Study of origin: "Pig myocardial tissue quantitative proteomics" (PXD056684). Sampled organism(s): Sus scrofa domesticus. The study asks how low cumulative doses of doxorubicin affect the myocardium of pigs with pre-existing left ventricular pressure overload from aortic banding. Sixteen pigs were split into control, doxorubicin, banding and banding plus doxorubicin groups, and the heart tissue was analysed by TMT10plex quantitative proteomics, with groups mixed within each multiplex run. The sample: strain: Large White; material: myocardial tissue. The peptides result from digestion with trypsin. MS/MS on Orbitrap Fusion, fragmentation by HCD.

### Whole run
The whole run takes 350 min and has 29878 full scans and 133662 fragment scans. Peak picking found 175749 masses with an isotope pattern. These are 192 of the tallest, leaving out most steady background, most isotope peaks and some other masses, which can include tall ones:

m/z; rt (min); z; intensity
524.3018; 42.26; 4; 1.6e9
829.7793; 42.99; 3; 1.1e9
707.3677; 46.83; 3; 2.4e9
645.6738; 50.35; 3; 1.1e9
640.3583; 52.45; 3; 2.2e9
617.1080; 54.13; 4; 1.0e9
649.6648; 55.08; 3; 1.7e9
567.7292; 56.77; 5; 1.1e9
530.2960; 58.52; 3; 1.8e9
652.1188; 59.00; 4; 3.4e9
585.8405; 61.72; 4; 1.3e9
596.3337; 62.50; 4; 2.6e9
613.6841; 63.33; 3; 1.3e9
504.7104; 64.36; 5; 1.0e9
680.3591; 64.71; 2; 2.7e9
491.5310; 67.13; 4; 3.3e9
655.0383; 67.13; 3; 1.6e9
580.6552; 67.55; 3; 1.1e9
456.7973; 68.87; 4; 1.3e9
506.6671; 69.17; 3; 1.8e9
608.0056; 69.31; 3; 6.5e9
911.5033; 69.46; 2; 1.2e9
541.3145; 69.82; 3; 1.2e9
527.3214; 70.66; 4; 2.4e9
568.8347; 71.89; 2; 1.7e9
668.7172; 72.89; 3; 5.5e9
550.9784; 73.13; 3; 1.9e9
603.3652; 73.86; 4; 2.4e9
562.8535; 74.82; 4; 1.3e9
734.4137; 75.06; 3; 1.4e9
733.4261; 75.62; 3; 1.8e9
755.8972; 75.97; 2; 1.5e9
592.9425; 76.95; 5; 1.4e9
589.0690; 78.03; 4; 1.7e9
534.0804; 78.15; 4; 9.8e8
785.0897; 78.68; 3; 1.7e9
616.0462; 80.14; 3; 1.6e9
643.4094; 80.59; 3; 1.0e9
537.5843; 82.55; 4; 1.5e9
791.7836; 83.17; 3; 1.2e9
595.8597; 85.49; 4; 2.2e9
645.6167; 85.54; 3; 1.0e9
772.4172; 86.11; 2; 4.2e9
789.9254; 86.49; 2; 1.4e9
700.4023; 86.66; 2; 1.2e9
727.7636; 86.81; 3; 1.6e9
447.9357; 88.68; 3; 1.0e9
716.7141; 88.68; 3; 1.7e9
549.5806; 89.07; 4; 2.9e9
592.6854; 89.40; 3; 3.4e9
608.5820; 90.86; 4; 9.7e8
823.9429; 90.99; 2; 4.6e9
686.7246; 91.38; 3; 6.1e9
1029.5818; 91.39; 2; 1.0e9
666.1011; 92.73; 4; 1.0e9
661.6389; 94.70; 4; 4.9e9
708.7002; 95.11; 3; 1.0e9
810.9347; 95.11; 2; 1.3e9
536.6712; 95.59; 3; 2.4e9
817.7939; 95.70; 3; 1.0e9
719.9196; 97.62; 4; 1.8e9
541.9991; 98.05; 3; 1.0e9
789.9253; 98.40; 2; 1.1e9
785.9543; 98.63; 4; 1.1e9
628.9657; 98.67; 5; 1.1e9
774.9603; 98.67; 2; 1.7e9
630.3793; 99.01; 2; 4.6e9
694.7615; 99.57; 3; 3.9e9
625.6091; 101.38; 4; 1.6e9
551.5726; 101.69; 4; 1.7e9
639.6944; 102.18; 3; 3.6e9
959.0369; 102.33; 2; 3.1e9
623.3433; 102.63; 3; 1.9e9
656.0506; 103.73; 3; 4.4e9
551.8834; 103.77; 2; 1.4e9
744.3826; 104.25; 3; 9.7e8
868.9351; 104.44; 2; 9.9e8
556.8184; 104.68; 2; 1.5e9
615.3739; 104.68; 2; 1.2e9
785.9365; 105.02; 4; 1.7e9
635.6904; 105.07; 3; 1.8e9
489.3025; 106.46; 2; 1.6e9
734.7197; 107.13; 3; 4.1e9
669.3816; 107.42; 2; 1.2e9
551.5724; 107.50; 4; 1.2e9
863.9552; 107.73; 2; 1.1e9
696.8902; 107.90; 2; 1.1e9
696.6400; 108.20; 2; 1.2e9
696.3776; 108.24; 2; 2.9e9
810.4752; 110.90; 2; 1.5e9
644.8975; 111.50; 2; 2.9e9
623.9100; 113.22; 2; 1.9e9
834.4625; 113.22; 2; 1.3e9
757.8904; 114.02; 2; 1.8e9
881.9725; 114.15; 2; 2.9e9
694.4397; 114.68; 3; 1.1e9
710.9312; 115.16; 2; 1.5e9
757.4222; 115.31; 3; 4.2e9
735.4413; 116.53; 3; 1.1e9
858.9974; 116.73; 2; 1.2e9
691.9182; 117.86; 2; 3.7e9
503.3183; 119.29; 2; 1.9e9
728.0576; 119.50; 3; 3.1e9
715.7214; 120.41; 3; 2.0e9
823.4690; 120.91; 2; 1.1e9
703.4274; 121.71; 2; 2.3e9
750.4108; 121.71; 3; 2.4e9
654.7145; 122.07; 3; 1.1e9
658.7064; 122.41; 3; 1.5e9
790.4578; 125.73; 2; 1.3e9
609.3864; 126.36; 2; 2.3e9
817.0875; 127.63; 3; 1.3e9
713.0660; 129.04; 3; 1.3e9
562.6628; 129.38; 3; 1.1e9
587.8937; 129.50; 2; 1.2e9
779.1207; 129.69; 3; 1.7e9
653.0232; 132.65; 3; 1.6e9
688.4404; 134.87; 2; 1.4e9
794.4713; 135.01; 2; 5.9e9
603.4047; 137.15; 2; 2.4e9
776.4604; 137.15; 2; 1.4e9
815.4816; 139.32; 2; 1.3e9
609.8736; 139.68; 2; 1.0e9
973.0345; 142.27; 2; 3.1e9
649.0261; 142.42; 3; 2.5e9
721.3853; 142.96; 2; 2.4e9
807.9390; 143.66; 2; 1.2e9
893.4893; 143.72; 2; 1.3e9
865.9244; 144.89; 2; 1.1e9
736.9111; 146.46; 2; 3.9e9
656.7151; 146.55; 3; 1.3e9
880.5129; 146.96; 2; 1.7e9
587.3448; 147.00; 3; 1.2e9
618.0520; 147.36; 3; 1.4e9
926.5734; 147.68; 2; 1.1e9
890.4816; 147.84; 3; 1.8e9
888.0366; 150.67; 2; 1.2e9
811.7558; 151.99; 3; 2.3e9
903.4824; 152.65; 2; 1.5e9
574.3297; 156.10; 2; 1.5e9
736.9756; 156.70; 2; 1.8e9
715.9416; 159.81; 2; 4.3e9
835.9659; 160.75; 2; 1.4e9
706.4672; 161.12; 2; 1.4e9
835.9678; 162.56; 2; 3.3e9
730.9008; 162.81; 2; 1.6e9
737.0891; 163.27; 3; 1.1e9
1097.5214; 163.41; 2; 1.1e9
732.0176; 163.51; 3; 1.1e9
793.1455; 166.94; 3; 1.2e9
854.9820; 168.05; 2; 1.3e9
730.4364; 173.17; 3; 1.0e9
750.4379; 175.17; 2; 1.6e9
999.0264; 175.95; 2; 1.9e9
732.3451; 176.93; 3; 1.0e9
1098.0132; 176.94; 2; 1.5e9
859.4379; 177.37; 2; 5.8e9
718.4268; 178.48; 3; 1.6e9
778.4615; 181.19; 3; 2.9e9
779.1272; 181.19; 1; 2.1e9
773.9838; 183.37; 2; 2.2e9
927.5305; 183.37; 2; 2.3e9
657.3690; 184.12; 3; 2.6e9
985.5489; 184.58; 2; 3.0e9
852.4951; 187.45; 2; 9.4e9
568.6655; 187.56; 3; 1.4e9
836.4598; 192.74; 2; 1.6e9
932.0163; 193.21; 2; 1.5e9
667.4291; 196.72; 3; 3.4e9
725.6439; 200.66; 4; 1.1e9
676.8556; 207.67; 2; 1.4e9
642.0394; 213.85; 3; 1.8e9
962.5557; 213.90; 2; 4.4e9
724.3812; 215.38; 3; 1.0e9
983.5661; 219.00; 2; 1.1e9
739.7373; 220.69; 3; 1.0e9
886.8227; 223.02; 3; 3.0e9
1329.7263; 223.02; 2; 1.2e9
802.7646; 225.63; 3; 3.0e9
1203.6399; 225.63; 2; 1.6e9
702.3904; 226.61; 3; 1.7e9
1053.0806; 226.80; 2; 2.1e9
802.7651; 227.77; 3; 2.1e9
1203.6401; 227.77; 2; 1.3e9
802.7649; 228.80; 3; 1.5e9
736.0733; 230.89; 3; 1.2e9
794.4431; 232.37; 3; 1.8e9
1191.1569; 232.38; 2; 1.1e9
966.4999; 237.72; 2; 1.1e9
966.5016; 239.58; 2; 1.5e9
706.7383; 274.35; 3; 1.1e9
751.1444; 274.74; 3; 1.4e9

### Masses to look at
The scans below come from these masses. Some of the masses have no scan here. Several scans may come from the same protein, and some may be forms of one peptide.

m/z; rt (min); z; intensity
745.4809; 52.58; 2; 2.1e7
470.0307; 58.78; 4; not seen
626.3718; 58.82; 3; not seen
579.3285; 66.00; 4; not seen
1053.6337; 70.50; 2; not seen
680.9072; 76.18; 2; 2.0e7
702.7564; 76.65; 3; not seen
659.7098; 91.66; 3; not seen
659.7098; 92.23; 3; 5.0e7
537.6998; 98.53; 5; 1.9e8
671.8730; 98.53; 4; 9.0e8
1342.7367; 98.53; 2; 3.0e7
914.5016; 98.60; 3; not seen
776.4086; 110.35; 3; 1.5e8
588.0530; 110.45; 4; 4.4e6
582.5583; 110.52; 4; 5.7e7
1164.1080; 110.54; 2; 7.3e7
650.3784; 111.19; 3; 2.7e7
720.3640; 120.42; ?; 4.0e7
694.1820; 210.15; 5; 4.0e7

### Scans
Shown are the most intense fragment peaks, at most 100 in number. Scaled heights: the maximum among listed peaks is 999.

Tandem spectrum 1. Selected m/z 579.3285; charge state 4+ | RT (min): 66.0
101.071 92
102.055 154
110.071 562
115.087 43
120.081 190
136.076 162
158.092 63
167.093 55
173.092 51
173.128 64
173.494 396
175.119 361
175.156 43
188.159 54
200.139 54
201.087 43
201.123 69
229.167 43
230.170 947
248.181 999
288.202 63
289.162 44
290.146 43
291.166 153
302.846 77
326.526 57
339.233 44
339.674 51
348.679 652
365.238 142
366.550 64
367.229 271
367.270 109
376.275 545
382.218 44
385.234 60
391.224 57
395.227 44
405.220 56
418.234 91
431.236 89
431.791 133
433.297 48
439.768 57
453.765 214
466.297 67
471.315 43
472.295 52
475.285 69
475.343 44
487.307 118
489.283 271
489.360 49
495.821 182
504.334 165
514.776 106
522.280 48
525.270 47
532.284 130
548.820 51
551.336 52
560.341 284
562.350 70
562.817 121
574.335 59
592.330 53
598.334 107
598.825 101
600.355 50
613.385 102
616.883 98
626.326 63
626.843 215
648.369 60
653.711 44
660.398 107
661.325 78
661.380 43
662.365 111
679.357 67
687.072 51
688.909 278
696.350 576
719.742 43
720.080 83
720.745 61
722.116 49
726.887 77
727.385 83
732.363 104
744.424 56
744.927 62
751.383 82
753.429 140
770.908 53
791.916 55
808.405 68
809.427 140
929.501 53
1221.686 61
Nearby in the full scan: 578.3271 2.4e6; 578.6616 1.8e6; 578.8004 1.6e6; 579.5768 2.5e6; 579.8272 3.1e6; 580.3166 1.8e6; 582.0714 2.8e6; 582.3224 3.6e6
Suggested sequence: (+229.16)-HVDDLEGSLEQEK(+229.16)K(+229.16)
Probability correct: 0.99
Other possibilities: none
Protein: Myosin-7 (MYH7, P79293)
Explained peaks: 230.170 whole tag, 348.679 b4++, 696.350 b4, 110.071 imm(H), 376.275 y1, 560.341 y5++, 688.909 y8++, 367.229 b1, 495.821 y4++, 102.055 imm(E), 291.166 b3++, 809.427 b5, 753.429 y9++, 431.791 y3++, 487.307 y4-NH3++, 367.270 y2++, 660.398 y7++, 616.883 y6++, 101.071 imm(Q), 466.297 b2, 744.927 y9-H2O++ 13C, 744.424 y9-H2O++, 405.220 b5++, 551.336 y5-H2O++, 339.674 b4-H2O++, 339.233 a1

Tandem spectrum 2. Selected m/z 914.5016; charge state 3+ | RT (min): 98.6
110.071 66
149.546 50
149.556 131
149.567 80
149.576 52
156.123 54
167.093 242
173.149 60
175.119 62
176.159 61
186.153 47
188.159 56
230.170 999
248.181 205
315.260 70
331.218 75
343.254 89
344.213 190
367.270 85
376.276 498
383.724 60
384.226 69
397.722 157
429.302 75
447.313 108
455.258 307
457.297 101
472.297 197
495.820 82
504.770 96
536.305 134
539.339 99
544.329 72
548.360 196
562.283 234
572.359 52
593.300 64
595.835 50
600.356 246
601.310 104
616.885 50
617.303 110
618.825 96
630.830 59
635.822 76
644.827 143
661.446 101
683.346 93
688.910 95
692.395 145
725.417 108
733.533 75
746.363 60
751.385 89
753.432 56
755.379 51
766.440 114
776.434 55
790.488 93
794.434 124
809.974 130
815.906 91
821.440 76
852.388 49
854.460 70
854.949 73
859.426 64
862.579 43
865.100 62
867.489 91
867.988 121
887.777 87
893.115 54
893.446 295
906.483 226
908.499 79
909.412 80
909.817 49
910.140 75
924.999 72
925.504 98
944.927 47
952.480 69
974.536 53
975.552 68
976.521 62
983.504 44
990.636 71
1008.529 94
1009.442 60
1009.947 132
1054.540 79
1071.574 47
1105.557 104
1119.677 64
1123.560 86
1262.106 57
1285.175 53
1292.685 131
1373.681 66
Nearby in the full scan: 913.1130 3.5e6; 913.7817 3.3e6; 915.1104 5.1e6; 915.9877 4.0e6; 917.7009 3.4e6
Against scan 1, this peptide measures about 427.20 Da heavier. The peaks in common include scan 1's y1, y2++, y4++, y6++, y8++ and y9++. Shifted by that mass, divided by the ion's charge: scan 1's b1 to 794.434 (b4 here), b3++ to 504.770 (b6++ here), b4 to 1123.560 (b7 here), b4++ to 562.283 (b7++ here), b5++ to 618.825 (b8++ here).
Suggested sequence: (+229.16)-LEQH(+57.02)VDDLEGSLEQEK(+229.16)K(+229.16)
Probability correct: 0.90
Other possibilities: none
Protein: Myosin-7 (MYH7, P79293)
Explained peaks: 230.170 whole tag, 376.276 y1, 600.356 b3, 562.283 b7++, 472.297 b2, 397.722 b4++, 809.974 y10++, 794.434 b4, 867.988 y11++ 13C, 766.440 a4, 1105.557 b7-H2O, 925.504 y12++ 13C, 618.825 b8++, 504.770 b6++, 688.910 y8++, 1008.529 b6, 683.346 b9++, 867.489 y11++, 343.254 b1, 1123.560 b7, 367.270 y2++, 495.820 y4++, 908.499 precursor-H2O+++, 733.533 y2, 924.999 y12++, 990.636 y4, 315.260 a1, 110.071 imm(H), 1119.677 y5, 746.363 b11-H2O++, 753.432 y9++, 974.536 y13++, 572.359 a3, 755.379 b11++, 616.885 y6++, 1071.574 y14++, 862.579 y3

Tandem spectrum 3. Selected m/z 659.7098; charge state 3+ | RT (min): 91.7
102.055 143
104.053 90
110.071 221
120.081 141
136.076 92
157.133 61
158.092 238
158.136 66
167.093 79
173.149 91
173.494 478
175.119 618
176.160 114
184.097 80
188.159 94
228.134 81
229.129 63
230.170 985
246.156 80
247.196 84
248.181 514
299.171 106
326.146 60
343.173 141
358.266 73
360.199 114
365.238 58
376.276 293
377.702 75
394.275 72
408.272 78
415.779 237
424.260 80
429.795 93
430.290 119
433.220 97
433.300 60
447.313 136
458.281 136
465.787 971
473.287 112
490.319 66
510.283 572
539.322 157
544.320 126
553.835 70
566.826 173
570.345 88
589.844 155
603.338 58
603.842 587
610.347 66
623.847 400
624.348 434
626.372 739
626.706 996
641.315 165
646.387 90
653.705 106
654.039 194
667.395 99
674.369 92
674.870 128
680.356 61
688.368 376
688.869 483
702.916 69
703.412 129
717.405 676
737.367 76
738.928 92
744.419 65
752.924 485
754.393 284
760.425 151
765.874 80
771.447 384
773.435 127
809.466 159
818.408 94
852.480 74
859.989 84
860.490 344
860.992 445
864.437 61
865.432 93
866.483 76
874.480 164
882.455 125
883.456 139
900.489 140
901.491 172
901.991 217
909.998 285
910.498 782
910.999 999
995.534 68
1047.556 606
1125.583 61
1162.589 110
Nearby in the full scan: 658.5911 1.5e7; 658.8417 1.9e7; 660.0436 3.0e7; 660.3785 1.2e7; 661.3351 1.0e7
Suggested sequence: (+229.16)-K(+100.02)K(+229.16)DFELNALNAR
Probability correct: 0.90
Other possibilities: none
Protein: Myosin-7 (MYH7, P79293)
Explained peaks: 230.170 whole tag, 465.787 b3++, 717.405 b7++, 175.119 y1, 1047.556 y9, 603.842 b5++, 752.924 b8++, 771.447 y7, 158.092 y1-NH3, 654.039 precursor-NH3+++, 809.466 b9++, 539.322 b4++, 760.425 y11++, 102.055 imm(E), 120.081 imm(F), 343.173 y3-NH3, 900.489 y8, 883.456 y8-NH3, 458.281 b1, 544.320 y5, 430.290 a1, 360.199 y3, 473.287 y4, 1162.589 y10, 653.705 precursor-H2O+++, 299.171 int(LNA), 246.156 y2, 408.272 b2++, 866.483 b10++, 229.129 y2-NH3

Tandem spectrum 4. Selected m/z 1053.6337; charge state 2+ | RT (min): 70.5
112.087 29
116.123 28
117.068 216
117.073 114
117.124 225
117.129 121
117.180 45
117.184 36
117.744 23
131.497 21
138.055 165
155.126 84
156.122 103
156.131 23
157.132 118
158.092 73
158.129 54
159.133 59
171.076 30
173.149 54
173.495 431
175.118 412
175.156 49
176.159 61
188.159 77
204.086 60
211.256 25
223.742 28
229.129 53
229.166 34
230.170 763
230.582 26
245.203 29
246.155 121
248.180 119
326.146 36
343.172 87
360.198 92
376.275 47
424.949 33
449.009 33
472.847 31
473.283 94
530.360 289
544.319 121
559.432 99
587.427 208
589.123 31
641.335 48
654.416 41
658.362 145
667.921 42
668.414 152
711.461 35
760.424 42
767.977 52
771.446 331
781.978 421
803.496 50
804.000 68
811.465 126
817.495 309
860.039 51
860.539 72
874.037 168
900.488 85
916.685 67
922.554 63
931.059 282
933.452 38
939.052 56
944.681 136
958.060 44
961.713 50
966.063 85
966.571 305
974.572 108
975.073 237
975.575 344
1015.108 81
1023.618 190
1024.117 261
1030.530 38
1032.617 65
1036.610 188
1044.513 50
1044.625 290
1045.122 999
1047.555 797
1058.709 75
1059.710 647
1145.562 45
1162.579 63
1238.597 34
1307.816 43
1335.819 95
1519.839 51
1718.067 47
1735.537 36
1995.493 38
Relative to scan 3, the neutral mass is about 129.15 Da heavier. Shared peaks include scan 3's y3, y4, y5, y7, y8, y9, y10 and y11++. Shifted by that mass, divided by the ion's charge: that scan's b1 to 587.427, b7++ to 781.978, b8++ to 817.495, b9++ to 874.037, b10++ to 931.059.
Suggested sequence: (+229.16)-K(+229.16)K(+229.16)DFELNALNAR
Probability correct: 0.99
Other possibilities: none
Protein: Myosin-7 (MYH7, P79293)
Explained peaks: 1045.122 precursor-NH3++, 1047.555 y9, 230.170 whole tag, 1059.710 b3, 781.978 b7++, 175.118 y1, 771.446 y7, 817.495 b8++, 966.571 b11++, 1044.625 precursor-H2O++, 931.059 b10++, 587.427 b1, 874.037 b9++, 658.362 y6, 944.681 b2, 246.155 y2, 544.319 y5, 559.432 a1, 1335.819 b5, 473.283 y4, 360.198 y3, 343.172 y3-NH3, 900.488 y8, 158.092 y1-NH3, 916.685 a2, 1162.579 y10, 922.554 b10-NH3++, 229.129 y2-NH3, 1519.839 y11, 641.335 y6-NH3, 1145.562 y10-NH3, 958.060 b11-NH3++, 760.424 y11++, 1030.530 y9-NH3, 112.087 imm(R-NH3)

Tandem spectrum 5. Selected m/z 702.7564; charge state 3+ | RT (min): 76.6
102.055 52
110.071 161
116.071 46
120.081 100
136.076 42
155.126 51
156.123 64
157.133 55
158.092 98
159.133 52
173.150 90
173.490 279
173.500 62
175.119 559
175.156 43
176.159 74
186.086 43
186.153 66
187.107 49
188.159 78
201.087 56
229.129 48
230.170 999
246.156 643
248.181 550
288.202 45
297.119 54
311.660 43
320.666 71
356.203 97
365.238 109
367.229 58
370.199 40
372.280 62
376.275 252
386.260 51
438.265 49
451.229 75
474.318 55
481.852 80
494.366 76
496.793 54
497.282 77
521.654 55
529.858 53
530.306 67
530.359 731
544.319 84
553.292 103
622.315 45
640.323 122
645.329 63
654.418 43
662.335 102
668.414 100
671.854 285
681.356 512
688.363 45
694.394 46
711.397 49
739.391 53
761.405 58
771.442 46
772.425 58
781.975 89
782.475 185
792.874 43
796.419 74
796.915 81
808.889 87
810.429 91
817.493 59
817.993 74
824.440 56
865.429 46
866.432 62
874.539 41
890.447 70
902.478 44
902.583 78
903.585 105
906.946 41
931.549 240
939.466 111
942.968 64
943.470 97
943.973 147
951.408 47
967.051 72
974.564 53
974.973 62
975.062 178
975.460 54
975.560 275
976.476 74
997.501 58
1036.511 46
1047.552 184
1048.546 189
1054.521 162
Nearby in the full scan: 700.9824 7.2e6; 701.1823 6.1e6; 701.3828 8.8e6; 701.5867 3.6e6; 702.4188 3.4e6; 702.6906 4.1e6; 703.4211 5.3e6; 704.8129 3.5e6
Same neutral mass as scan 4, in a different charge state, but 6 min later. The peaks in common include scan 4's b7++, b8++, y1, y2, y5, y7 and y9.
Suggested sequence: (+229.16)-K(+229.16)K(+229.16)DFELNALNAR
Probability correct: 0.98
Other possibilities: none
Protein: Myosin-7 (MYH7, P79293)
Explained peaks: 230.170 whole tag, 530.359 b3++, 246.156 y2, 175.119 y1, 1048.546 y9 13C, 1047.552 y9, 668.414 b5++, 120.081 imm(F), 158.092 y1-NH3, 781.975 b7++, 544.319 y5, 817.993 b8++ 13C, 817.493 b8++, 102.055 imm(E), 229.129 y2-NH3, 771.442 y7

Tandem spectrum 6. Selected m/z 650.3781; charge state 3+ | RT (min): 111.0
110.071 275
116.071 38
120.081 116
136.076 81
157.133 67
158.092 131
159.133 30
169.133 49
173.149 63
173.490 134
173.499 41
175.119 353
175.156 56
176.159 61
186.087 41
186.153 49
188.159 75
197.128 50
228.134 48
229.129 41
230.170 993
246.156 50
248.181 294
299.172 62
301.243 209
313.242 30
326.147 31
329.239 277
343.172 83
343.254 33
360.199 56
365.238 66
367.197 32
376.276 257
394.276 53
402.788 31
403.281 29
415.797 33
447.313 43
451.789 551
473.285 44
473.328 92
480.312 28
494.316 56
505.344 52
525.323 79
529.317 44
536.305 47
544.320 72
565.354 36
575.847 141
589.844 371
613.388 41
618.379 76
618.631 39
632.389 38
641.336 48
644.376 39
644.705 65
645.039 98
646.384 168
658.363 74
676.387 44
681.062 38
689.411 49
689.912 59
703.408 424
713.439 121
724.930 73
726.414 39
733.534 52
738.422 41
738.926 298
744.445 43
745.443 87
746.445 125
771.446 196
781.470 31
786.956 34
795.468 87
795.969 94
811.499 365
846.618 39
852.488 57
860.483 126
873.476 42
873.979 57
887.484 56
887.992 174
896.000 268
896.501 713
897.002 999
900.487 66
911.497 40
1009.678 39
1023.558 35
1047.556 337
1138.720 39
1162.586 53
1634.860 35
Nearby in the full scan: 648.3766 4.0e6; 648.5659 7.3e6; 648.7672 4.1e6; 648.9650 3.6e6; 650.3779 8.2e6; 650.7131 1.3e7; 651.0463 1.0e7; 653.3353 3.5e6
Relative to scan 5, the neutral mass is about 157.13 Da lighter. Shared peaks include scan 5's y1, y2, y5, y7 and y9. Moved by the same mass, divided by the ion's charge: scan 5's b3++ to 451.789, b5++ to 589.844, b7++ to 703.408, b8++ to 738.926.
Suggested sequence: (+229.16)-K(+72.02)K(+229.16)DFELNALNAR
Probability correct: 0.75
Other possibilities: none
Protein: Myosin-7 (MYH7, P79293), if the peptide is right
Explained peaks: 230.170 whole tag, 451.789 b3++, 703.408 b7++, 589.844 b5++, 175.119 y1, 1047.556 y9, 738.926 b8++, 771.446 y7, 646.384 b6++, 158.092 y1-NH3, 120.081 imm(F), 645.039 precursor-NH3+++ 13C, 795.969 b9++ 13C, 795.468 b9++, 343.172 y3-NH3, 525.323 b4++, 658.363 y6, 544.320 y5, 900.487 y8, 644.705 precursor-NH3+++, 299.172 int(LNA), 852.488 b10++, 360.199 y3, 1162.586 y10, 394.276 b2++, 246.156 y2, 641.336 y6-NH3, 473.285 y4, 229.129 y2-NH3, 644.376 precursor-H2O+++, 786.956 b9-NH3++

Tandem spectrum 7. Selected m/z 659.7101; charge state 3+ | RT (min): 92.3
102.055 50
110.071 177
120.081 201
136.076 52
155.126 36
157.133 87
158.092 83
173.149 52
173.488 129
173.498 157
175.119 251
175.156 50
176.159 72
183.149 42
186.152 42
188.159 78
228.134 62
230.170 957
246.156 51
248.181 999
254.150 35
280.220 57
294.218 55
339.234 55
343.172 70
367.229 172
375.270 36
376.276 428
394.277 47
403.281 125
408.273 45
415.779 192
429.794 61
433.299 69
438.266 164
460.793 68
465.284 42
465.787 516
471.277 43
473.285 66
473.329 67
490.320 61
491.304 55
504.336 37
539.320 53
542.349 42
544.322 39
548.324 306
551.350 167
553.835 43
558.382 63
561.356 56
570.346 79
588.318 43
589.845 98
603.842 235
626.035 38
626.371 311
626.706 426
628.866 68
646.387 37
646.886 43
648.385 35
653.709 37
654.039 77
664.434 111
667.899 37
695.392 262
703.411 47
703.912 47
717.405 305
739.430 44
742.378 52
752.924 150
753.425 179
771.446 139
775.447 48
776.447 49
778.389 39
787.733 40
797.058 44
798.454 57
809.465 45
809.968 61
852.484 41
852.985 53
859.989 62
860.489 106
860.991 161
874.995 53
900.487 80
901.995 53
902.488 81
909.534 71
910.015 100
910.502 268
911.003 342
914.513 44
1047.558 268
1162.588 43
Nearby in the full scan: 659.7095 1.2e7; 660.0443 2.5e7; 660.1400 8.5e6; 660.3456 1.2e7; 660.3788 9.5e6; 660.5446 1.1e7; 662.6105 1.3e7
The same precursor as scan 3. A modification may sit on another residue here, which would move the fragments between the two sites. Shared peaks include scan 3's y1, y2, y4, y5, y7, y8, y9 and y10.
Suggested sequence: (+229.16)-K(+229.16)K(+100.02)DFELNALNAR
Probability correct: 0.90
Other possibilities: none
Protein: Myosin-7 (MYH7, P79293)
Explained peaks: 230.170 whole tag, 465.787 b3++, 717.405 b7++, 1047.558 y9, 175.119 y1, 603.842 b5++, 120.081 imm(F), 753.425 b8++ 13C, 752.924 b8++, 771.446 y7, 158.092 y1-NH3, 900.487 y8, 654.039 precursor-NH3+++, 343.172 y3-NH3, 473.285 y4, 809.968 b9++ 13C, 294.218 b1++, 539.320 b4++, 246.156 y2, 102.055 imm(E), 408.273 b2++, 809.465 b9++, 1162.588 y10, 544.322 y5, 653.709 precursor-H2O+++

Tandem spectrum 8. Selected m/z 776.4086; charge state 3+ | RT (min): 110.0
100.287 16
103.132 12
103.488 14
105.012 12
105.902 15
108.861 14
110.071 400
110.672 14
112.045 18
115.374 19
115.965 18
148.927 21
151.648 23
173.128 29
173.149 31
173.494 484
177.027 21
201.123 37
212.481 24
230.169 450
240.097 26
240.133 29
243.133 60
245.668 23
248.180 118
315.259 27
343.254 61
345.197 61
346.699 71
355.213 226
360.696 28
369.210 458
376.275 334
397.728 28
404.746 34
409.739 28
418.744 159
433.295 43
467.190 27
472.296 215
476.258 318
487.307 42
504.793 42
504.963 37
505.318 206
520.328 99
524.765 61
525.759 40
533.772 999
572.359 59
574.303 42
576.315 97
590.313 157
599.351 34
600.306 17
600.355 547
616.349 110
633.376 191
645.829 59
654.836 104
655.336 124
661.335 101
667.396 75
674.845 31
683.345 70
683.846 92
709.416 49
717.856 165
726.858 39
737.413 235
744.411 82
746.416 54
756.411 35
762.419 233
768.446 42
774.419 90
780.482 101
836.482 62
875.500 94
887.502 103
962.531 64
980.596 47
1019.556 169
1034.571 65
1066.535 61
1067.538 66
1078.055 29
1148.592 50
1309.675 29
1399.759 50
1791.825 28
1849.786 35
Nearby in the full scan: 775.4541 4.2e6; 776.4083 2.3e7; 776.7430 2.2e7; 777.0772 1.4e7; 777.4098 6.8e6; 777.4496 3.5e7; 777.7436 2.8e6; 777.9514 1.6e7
Compared with scan 2, this peptide measures about 414.28 Da lighter. Recurring here: scan 2's b1, b2, b3 and y1.
Suggested sequence: (+229.16)-LEQHVDDLEGSLEQEK(+229.16)
Probability correct: 0.99
Other possibilities: none
Protein: Myosin-7 (MYH7, P79293)
Explained peaks: 533.772 b7++, 600.355 b3, 369.210 b4++, 230.169 whole tag, 110.071 imm(H), 376.275 y1, 476.258 b6++, 737.413 b4, 762.419 y4, 472.296 b2, 505.318 y2, 633.376 y3, 1019.556 y7, 717.856 b11-H2O++, 418.744 b5++, 590.313 b8++, 655.336 b9++ 13C, 616.349 y3-NH3, 654.836 b9++, 875.500 y5, 683.846 b10++ 13C, 744.411 y4-H2O, 683.345 b10++, 1067.538 b7 13C, 962.531 y6, 836.482 b5, 1066.535 b7, 524.765 b7-H2O++, 343.254 b1, 243.133 int(LE), 645.829 b9-H2O++, 572.359 a3, 1148.592 y8, 709.416 a4, 487.307 y2-H2O, 726.858 b11++, 201.123 int(SL), 173.128 int(SL-CO), 409.739 b5-H2O++, 360.696 b4-NH3++, 467.190 int(HVDD), 315.259 a1

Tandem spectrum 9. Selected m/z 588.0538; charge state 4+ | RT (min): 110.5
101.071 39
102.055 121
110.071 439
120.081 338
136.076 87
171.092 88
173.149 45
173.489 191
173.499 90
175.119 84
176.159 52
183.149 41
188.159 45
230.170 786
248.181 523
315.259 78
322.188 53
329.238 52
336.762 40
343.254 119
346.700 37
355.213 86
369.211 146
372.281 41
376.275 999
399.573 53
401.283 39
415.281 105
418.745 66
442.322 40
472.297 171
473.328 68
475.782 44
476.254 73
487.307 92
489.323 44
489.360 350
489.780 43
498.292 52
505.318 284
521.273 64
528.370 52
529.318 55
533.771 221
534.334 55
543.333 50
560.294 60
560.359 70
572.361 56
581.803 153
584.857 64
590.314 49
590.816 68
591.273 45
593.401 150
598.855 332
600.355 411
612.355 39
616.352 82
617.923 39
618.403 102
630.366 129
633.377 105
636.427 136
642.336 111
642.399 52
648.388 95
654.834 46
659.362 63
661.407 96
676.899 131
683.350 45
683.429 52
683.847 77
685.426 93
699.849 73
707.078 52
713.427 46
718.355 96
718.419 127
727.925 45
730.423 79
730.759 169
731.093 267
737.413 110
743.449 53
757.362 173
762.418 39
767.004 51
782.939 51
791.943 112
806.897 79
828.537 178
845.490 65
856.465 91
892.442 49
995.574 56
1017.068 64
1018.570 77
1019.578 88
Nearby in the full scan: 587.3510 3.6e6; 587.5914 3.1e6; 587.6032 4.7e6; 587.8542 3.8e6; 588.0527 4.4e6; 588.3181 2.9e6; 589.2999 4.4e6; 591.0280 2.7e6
Against scan 8, this peptide measures about 21.98 Da heavier. Shared peaks include that scan's b6++, b7++, b8++, b9++, b10++, y1, y2 and y3.
Suggested sequence: (+229.16)-LEQHVDDLEGSLEQEK(+229.16) with a sodium ion in place of a proton (+21.982 Da); the site is not settled
Probability correct: 0.90
Other possibilities: none
Protein: Myosin-7 (MYH7, P79293)
Explained peaks: 376.275 y1, 230.170 whole tag, 110.071 imm(H), 600.355 b3, 505.318 y2, 533.771 b7++, 757.362 y11++, 472.297 b2, 581.803 b8-NH3++, 369.211 b4++, 102.055 imm(E), 343.254 b1, 642.336 y9++, 737.413 b4, 633.377 y3, 718.355 b11-NH3++, 487.307 y2-H2O, 616.352 y3-NH3, 806.897 y12++, 315.259 a1, 476.254 b6++, 699.849 y10++, 590.816 b8++ 13C, 418.745 b5++, 521.273 y7++, 572.361 a3, 590.314 b8++, 654.834 b9++, 683.350 b10++, 101.071 imm(Q)

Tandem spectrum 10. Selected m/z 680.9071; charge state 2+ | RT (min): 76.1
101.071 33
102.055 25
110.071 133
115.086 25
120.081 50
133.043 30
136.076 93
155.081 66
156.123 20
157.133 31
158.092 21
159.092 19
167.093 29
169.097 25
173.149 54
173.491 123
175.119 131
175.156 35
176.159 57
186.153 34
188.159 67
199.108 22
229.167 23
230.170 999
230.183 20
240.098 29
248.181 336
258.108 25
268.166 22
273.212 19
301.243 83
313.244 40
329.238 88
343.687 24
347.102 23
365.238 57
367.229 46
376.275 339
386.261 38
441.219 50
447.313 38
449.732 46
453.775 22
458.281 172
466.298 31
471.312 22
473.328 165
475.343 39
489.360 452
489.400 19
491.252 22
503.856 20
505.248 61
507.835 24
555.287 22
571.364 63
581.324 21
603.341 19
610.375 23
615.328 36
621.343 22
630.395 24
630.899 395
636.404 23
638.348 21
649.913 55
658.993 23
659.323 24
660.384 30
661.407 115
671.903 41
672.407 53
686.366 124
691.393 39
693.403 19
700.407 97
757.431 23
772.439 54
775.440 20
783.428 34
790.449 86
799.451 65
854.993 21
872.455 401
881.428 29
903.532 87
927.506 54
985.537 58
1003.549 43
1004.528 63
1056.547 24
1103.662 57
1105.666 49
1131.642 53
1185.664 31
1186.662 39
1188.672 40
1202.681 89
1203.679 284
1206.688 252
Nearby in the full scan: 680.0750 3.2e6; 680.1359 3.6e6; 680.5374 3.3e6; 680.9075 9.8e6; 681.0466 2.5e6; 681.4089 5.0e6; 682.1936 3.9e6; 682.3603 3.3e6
Suggested sequence: (+229.16)-K(+100.02)LEGDLK(+229.16)
Probability correct: 0.30
Other possibilities: (+229.16)-K(+100.02)LEGDIK(+229.16) 0.30; (+229.16)-K(+100.02)IEGDLK(+229.16) 0.30
The I/L forms fit the peaks equally well.
Protein: Myosin-7 (MYH7, P79293) (or a close relative)
Explained peaks under the best match: 230.170 whole tag, 489.360 y2, 872.455 b5, 376.275 y1, 458.281 b1, 661.407 y4, 700.407 b3, 903.532 y6, 790.449 y5, 571.364 b2, 985.537 b6, 772.439 y5-H2O, 672.407 precursor-H2O++ 13C, 671.903 precursor-H2O++, 102.055 imm(E), 757.431 b4

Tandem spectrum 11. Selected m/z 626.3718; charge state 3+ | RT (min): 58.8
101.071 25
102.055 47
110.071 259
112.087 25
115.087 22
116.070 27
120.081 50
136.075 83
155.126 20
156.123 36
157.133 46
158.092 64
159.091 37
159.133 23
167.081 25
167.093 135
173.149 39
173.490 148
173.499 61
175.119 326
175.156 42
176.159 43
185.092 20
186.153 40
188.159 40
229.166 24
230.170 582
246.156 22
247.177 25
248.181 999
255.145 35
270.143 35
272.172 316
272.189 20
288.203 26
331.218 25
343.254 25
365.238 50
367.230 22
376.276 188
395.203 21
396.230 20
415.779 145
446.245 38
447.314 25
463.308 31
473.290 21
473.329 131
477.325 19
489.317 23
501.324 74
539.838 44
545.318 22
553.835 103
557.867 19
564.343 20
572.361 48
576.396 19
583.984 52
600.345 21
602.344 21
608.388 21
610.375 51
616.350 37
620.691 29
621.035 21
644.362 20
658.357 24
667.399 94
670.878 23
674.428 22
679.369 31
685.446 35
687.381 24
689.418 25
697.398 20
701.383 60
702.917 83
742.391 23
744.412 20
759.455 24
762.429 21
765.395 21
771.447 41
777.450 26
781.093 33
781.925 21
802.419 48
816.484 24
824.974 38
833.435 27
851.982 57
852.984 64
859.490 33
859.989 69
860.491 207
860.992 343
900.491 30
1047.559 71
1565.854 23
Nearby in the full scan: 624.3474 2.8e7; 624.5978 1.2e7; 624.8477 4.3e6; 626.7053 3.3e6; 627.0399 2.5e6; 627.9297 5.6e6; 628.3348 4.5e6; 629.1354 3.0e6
Relative to scan 5, the neutral mass is about 229.15 Da lighter. Recurring here: scan 5's y1, y2, y7 and y9. Shifted by that mass, divided by the ion's charge: that scan's b3++ to 415.779, b5++ to 553.835, b7++ to 667.399, b8++ to 702.917.
Suggested sequence: (+229.16)-KK(+229.16)DFELNALNAR
Probability correct: 0.60
Other possibilities: K(+229.16)K(+229.16)DFELNALNAR 0.35
Localization is not certain.
Protein: Myosin-7 (MYH7, P79293)
Explained peaks under the best match: 230.170 whole tag, 175.119 y1, 415.779 b3++, 553.835 b5++, 667.399 b7++, 702.917 b8++, 1047.559 y9, 158.092 y1-NH3, 610.375 b6++, 120.081 imm(F), 102.055 imm(E), 771.447 y7, 900.491 y8, 620.691 precursor-NH3+++, 112.087 imm(R-NH3), 658.357 y6, 759.455 b9++, 816.484 b10++, 489.317 b4++, 246.156 y2, 545.318 b5-NH3++, 473.290 y4

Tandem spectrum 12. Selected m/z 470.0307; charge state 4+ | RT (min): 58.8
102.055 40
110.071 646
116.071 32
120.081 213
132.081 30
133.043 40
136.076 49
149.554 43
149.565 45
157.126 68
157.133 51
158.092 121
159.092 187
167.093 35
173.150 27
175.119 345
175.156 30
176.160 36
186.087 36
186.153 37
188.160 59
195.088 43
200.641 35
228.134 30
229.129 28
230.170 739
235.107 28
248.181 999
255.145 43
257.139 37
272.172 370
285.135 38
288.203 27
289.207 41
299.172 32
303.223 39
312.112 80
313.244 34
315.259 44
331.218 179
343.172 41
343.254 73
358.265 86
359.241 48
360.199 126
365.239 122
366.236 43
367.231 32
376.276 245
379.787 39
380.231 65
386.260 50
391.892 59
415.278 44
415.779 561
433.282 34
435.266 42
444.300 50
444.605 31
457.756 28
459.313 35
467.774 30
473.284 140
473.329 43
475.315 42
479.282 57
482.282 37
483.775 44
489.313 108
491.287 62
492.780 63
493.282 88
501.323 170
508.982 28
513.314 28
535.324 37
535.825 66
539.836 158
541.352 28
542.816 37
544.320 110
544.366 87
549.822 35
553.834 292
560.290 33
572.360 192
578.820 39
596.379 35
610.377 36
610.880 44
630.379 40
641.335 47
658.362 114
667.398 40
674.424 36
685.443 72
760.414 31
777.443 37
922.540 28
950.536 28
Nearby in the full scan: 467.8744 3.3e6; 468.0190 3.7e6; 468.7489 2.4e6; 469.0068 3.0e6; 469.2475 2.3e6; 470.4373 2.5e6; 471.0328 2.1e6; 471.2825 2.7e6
Compared with scan 5, this peptide measures about 229.15 Da lighter. Shared peaks include that scan's y1 and y5. Moved by the same mass, divided by the ion's charge: that scan's b3++ to 415.779, b5++ to 553.834, b7++ to 667.398.
Suggested sequence: (+229.16)-KK(+229.16)DFELNALNAR
Probability correct: 0.85
Other possibilities: K(+229.16)K(+229.16)DFELNALNAR 0.15
Localization is not certain.
Protein: Myosin-7 (MYH7, P79293)
Explained peaks under the best match: 230.170 whole tag, 415.779 b3++, 175.119 y1, 553.834 b5++, 120.081 imm(F), 473.284 y4, 360.199 y3, 158.092 y1-NH3, 658.362 y6, 544.320 y5, 489.313 b4++, 358.265 b1, 641.335 y6-NH3, 610.880 b6++ 13C, 343.172 y3-NH3, 667.398 b7++, 102.055 imm(E), 610.377 b6++, 299.172 int(LNA), 229.129 y2-NH3

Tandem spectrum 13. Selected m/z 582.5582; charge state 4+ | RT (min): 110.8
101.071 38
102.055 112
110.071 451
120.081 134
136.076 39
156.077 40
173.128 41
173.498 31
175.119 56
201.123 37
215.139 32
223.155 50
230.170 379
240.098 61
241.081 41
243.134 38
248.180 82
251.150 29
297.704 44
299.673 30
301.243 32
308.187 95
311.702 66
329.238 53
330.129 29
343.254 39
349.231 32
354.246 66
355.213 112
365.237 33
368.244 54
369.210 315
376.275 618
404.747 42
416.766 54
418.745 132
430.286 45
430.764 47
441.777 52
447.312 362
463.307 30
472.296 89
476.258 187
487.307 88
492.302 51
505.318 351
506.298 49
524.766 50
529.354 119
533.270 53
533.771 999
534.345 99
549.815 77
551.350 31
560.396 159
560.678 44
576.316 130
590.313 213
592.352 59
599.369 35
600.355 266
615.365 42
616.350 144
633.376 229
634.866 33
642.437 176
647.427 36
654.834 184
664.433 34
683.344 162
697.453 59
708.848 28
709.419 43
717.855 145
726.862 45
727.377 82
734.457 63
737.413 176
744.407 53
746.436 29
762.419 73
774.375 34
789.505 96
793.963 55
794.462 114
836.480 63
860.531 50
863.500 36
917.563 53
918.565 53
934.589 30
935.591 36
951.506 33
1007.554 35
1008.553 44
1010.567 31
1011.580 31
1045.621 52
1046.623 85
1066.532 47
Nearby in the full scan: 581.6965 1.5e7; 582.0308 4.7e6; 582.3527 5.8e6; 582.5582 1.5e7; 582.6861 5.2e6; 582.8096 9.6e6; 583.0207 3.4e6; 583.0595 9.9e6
Same neutral mass as scan 8, at another charge. Shared peaks include scan 8's b8++, b9++, b10++, b11++, y1, y2, y3 and y4.
Suggested sequence: (+229.16)-LEQHVDDLEGSLEQEK(+229.16)
Probability correct: 0.99
Other possibilities: none
Protein: Myosin-7 (MYH7, P79293)
Explained peaks: 533.771 b7++, 376.275 y1, 110.071 imm(H), 230.170 whole tag, 505.318 y2, 369.210 b4++, 600.355 b3, 633.376 y3, 590.313 b8++, 476.258 b6++, 654.834 b9++, 737.413 b4, 683.344 b10++, 717.855 b11-H2O++, 616.350 y3-NH3, 418.745 b5++, 102.055 imm(E), 308.187 y3-H2O++, 472.296 b2, 487.307 y2-H2O, 762.419 y4, 836.480 b5, 744.407 y4-H2O, 524.766 b7-H2O++, 1066.532 b7, 726.862 b11++, 709.419 a4, 615.365 y3-H2O, 173.128 int(SL-CO), 343.254 b1, 243.134 int(LE), 101.071 imm(Q), 201.123 int(SL), 951.506 b6, 215.139 int(LE-CO), 330.129 int(VDD)

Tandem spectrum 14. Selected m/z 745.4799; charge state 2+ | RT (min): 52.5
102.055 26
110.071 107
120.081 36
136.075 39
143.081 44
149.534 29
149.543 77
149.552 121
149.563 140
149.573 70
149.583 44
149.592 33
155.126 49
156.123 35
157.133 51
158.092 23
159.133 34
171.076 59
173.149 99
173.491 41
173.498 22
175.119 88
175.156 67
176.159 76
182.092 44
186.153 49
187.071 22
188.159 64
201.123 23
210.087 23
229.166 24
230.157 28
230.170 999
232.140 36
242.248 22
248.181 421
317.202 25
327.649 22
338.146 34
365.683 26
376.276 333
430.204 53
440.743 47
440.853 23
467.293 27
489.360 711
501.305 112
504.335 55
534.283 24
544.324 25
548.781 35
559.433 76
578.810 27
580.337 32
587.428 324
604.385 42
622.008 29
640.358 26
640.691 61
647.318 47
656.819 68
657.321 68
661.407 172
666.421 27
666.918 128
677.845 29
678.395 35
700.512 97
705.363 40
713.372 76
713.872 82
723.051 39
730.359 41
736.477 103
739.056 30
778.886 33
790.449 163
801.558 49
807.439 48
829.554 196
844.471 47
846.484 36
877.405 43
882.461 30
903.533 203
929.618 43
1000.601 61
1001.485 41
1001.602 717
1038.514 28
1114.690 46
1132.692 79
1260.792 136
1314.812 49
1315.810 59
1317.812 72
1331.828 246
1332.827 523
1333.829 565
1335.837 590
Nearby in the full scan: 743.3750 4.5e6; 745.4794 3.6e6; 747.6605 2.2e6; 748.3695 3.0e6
Suggested sequence: (+229.16)-K(+229.16)LEGDLK(+229.16)
Probability correct: 0.35
Other possibilities: (+229.16)-K(+229.16)LEGDIK(+229.16) 0.30; (+229.16)-K(+229.16)IEGDLK(+229.16) 0.30
The I/L forms fit the peaks equally well.
Protein: Myosin-7 (MYH7, P79293) (or a close relative)
Explained peaks under the best match: 230.170 whole tag, 1001.602 b5, 489.360 y2, 376.276 y1, 587.428 b1, 903.533 y6, 829.554 b3, 661.407 y4, 790.449 y5, 501.305 b5++, 736.477 precursor-H2O++, 700.512 b2, 559.433 a1, 801.558 a3, 1114.690 b6, 604.385 y3, 102.055 imm(E)

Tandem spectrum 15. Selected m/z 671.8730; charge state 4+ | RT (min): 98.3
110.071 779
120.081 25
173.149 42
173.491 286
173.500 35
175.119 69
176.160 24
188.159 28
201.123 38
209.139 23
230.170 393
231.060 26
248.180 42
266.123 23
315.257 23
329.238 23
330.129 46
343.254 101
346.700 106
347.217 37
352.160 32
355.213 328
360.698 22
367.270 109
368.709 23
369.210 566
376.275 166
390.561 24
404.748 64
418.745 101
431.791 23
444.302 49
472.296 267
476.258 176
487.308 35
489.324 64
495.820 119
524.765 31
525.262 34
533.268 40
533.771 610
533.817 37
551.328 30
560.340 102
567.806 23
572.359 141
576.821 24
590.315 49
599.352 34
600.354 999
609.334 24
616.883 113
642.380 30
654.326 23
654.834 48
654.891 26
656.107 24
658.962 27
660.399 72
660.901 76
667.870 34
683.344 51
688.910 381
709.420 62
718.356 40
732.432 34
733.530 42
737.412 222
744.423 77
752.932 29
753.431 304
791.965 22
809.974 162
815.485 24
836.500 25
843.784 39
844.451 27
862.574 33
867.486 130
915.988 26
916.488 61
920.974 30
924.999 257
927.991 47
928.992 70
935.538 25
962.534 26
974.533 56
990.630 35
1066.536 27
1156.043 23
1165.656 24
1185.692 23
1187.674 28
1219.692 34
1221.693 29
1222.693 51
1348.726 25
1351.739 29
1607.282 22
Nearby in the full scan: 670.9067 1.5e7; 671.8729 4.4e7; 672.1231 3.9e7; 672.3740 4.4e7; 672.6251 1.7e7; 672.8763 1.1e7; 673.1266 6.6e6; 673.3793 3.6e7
Relative to scan 2, this peptide measures about 57.02 Da lighter. The peaks in common include that scan's y4++, y6++, y8++, y9++, y10++, y11++, y12++ and y13++. Shifted by that mass, divided by the ion's charge: that scan's b4 to 737.412, b4++ to 369.210, b6++ to 476.258, b7 to 1066.536, b7++ to 533.771.
Suggested sequence: (+229.16)-LEQHVDDLEGSLEQEK(+229.16)K(+229.16)
Probability correct: 0.99
Other possibilities: none
Protein: Myosin-7 (MYH7, P79293)
Explained peaks: 600.354 b3, 110.071 imm(H), 533.771 b7++, 369.210 b4++, 230.170 whole tag, 688.910 y8++, 753.431 y9++, 472.296 b2, 924.999 y12++, 737.412 b4, 476.258 b6++, 376.275 y1, 809.974 y10++, 572.359 a3, 867.486 y11++, 495.820 y4++, 616.883 y6++, 367.270 y2++, 560.340 y5++, 343.254 b1, 418.745 b5++, 744.423 y9-H2O++, 660.901 y7++ 13C, 660.399 y7++, 709.420 a4, 916.488 y12-NH3++, 974.533 y13++, 683.344 b10++, 444.302 a2, 590.315 b8++, 654.834 b9++, 330.129 int(VDD), 733.530 y2, 201.123 int(SL), 487.308 y4-NH3++, 990.630 y4, 525.262 b7-NH3++, 862.574 y3, 352.160 int(HVD), 524.765 b7-H2O++, 1066.536 b7, 915.988 y12-H2O++, 231.060 int(DD), 315.257 a1, 431.791 y3++, 266.123 int(QH), 360.698 b4-NH3++

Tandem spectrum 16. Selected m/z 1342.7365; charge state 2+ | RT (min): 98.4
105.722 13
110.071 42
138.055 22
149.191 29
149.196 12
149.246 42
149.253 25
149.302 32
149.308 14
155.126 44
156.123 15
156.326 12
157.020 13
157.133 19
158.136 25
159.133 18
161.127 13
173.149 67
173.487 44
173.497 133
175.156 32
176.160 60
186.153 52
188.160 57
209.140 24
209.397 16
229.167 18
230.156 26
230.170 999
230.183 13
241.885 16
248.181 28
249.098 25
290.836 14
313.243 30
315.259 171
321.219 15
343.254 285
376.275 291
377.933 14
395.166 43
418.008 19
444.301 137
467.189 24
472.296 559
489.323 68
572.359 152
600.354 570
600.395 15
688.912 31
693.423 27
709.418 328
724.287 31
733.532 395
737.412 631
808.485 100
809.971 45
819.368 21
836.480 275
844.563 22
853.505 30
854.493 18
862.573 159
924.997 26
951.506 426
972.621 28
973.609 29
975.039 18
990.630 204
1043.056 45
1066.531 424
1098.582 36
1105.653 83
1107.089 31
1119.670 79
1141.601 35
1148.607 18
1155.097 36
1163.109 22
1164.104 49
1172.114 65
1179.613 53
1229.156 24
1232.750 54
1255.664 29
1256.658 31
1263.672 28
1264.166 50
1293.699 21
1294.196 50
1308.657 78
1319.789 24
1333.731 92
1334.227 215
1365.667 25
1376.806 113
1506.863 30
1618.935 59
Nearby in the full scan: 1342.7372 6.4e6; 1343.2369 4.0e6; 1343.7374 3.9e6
Same neutral mass as scan 15, at another charge and at about the same time. Shared peaks include scan 15's b7, y1, y2, y3, y4, y8++, y10++ and y12++.
Suggested sequence: (+229.16)-LEQHVDDLEGSLEQEK(+229.16)K(+229.16)
Probability correct: 0.99
Other possibilities: none
Protein: Myosin-7 (MYH7, P79293)
Explained peaks: 230.170 whole tag, 737.412 b4, 600.354 b3, 472.296 b2, 951.506 b6, 1066.531 b7, 733.532 y2, 709.418 a4, 376.275 y1, 343.254 b1, 836.480 b5, 1334.227 precursor-NH3++, 990.630 y4, 315.259 a1, 862.573 y3, 572.359 a3, 444.301 a2, 1376.806 y8, 808.485 a5, 1333.731 precursor-H2O++, 1119.670 y5, 1308.657 b9, 1618.935 y10, 1232.750 y6, 1179.613 b8, 1043.056 y14++, 809.971 y10++, 395.166 int(EQH), 110.071 imm(H), 1155.097 b16++, 1098.582 y15-NH3++, 1107.089 y15++, 688.912 y8++, 973.609 y4-NH3, 972.621 y4-H2O, 924.997 y12++, 1365.667 b10, 467.189 int(HVDD), 1319.789 y7, 844.563 y3-H2O, 1163.109 y16-NH3++

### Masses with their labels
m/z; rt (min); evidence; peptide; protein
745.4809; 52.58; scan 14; (+229.16)-K(+229.16)LEGDLK(+229.16) (I or L uncertain); MYH7 (or a close relative)
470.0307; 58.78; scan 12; (+229.16)-KK(+229.16)DFELNALNAR (site uncertain); MYH7
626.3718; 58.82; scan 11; (+229.16)-KK(+229.16)DFELNALNAR (site uncertain); MYH7
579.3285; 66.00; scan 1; (+229.16)-HVDDLEGSLEQEK(+229.16)K(+229.16); MYH7
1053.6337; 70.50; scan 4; (+229.16)-K(+229.16)K(+229.16)DFELNALNAR; MYH7
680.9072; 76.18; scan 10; (+229.16)-K(+100.02)LEGDLK(+229.16) (I or L uncertain); MYH7 (or a close relative)
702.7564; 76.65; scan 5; (+229.16)-K(+229.16)K(+229.16)DFELNALNAR; MYH7
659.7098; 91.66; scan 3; (+229.16)-K(+100.02)K(+229.16)DFELNALNAR; MYH7
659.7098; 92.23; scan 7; (+229.16)-K(+229.16)K(+100.02)DFELNALNAR; MYH7
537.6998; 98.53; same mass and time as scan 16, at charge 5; (+229.16)-LEQHVDDLEGSLEQEK(+229.16)K(+229.16); MYH7
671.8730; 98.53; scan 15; (+229.16)-LEQHVDDLEGSLEQEK(+229.16)K(+229.16); MYH7
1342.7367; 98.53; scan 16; (+229.16)-LEQHVDDLEGSLEQEK(+229.16)K(+229.16); MYH7
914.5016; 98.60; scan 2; (+229.16)-LEQH(+57.02)VDDLEGSLEQEK(+229.16)K(+229.16); MYH7
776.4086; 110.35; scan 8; (+229.16)-LEQHVDDLEGSLEQEK(+229.16); MYH7
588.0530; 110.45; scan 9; (+229.16)-LEQHVDDLEGSLEQEK(+229.16) + a sodium ion in place of a proton (+21.982 Da) (site open); MYH7
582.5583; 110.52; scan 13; (+229.16)-LEQHVDDLEGSLEQEK(+229.16); MYH7
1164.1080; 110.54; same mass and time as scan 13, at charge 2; (+229.16)-LEQHVDDLEGSLEQEK(+229.16); MYH7
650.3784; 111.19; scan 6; (+229.16)-K(+72.02)K(+229.16)DFELNALNAR (uncertain); MYH7, if the peptide is right
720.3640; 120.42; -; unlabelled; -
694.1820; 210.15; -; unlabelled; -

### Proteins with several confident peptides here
- Scans 1, 2, 3, 4, 5, 7, 8, 9, 10, 11, 12, 13, 14, 15 and 16: 5 peptides of Myosin-7 (MYH7, P79293). These scans cover residues 1027-1043, 1054-1060 and 1082-1093 of its 1935 residues. 1 of the peptides could also come from a close relative. Scan 6 may belong here too.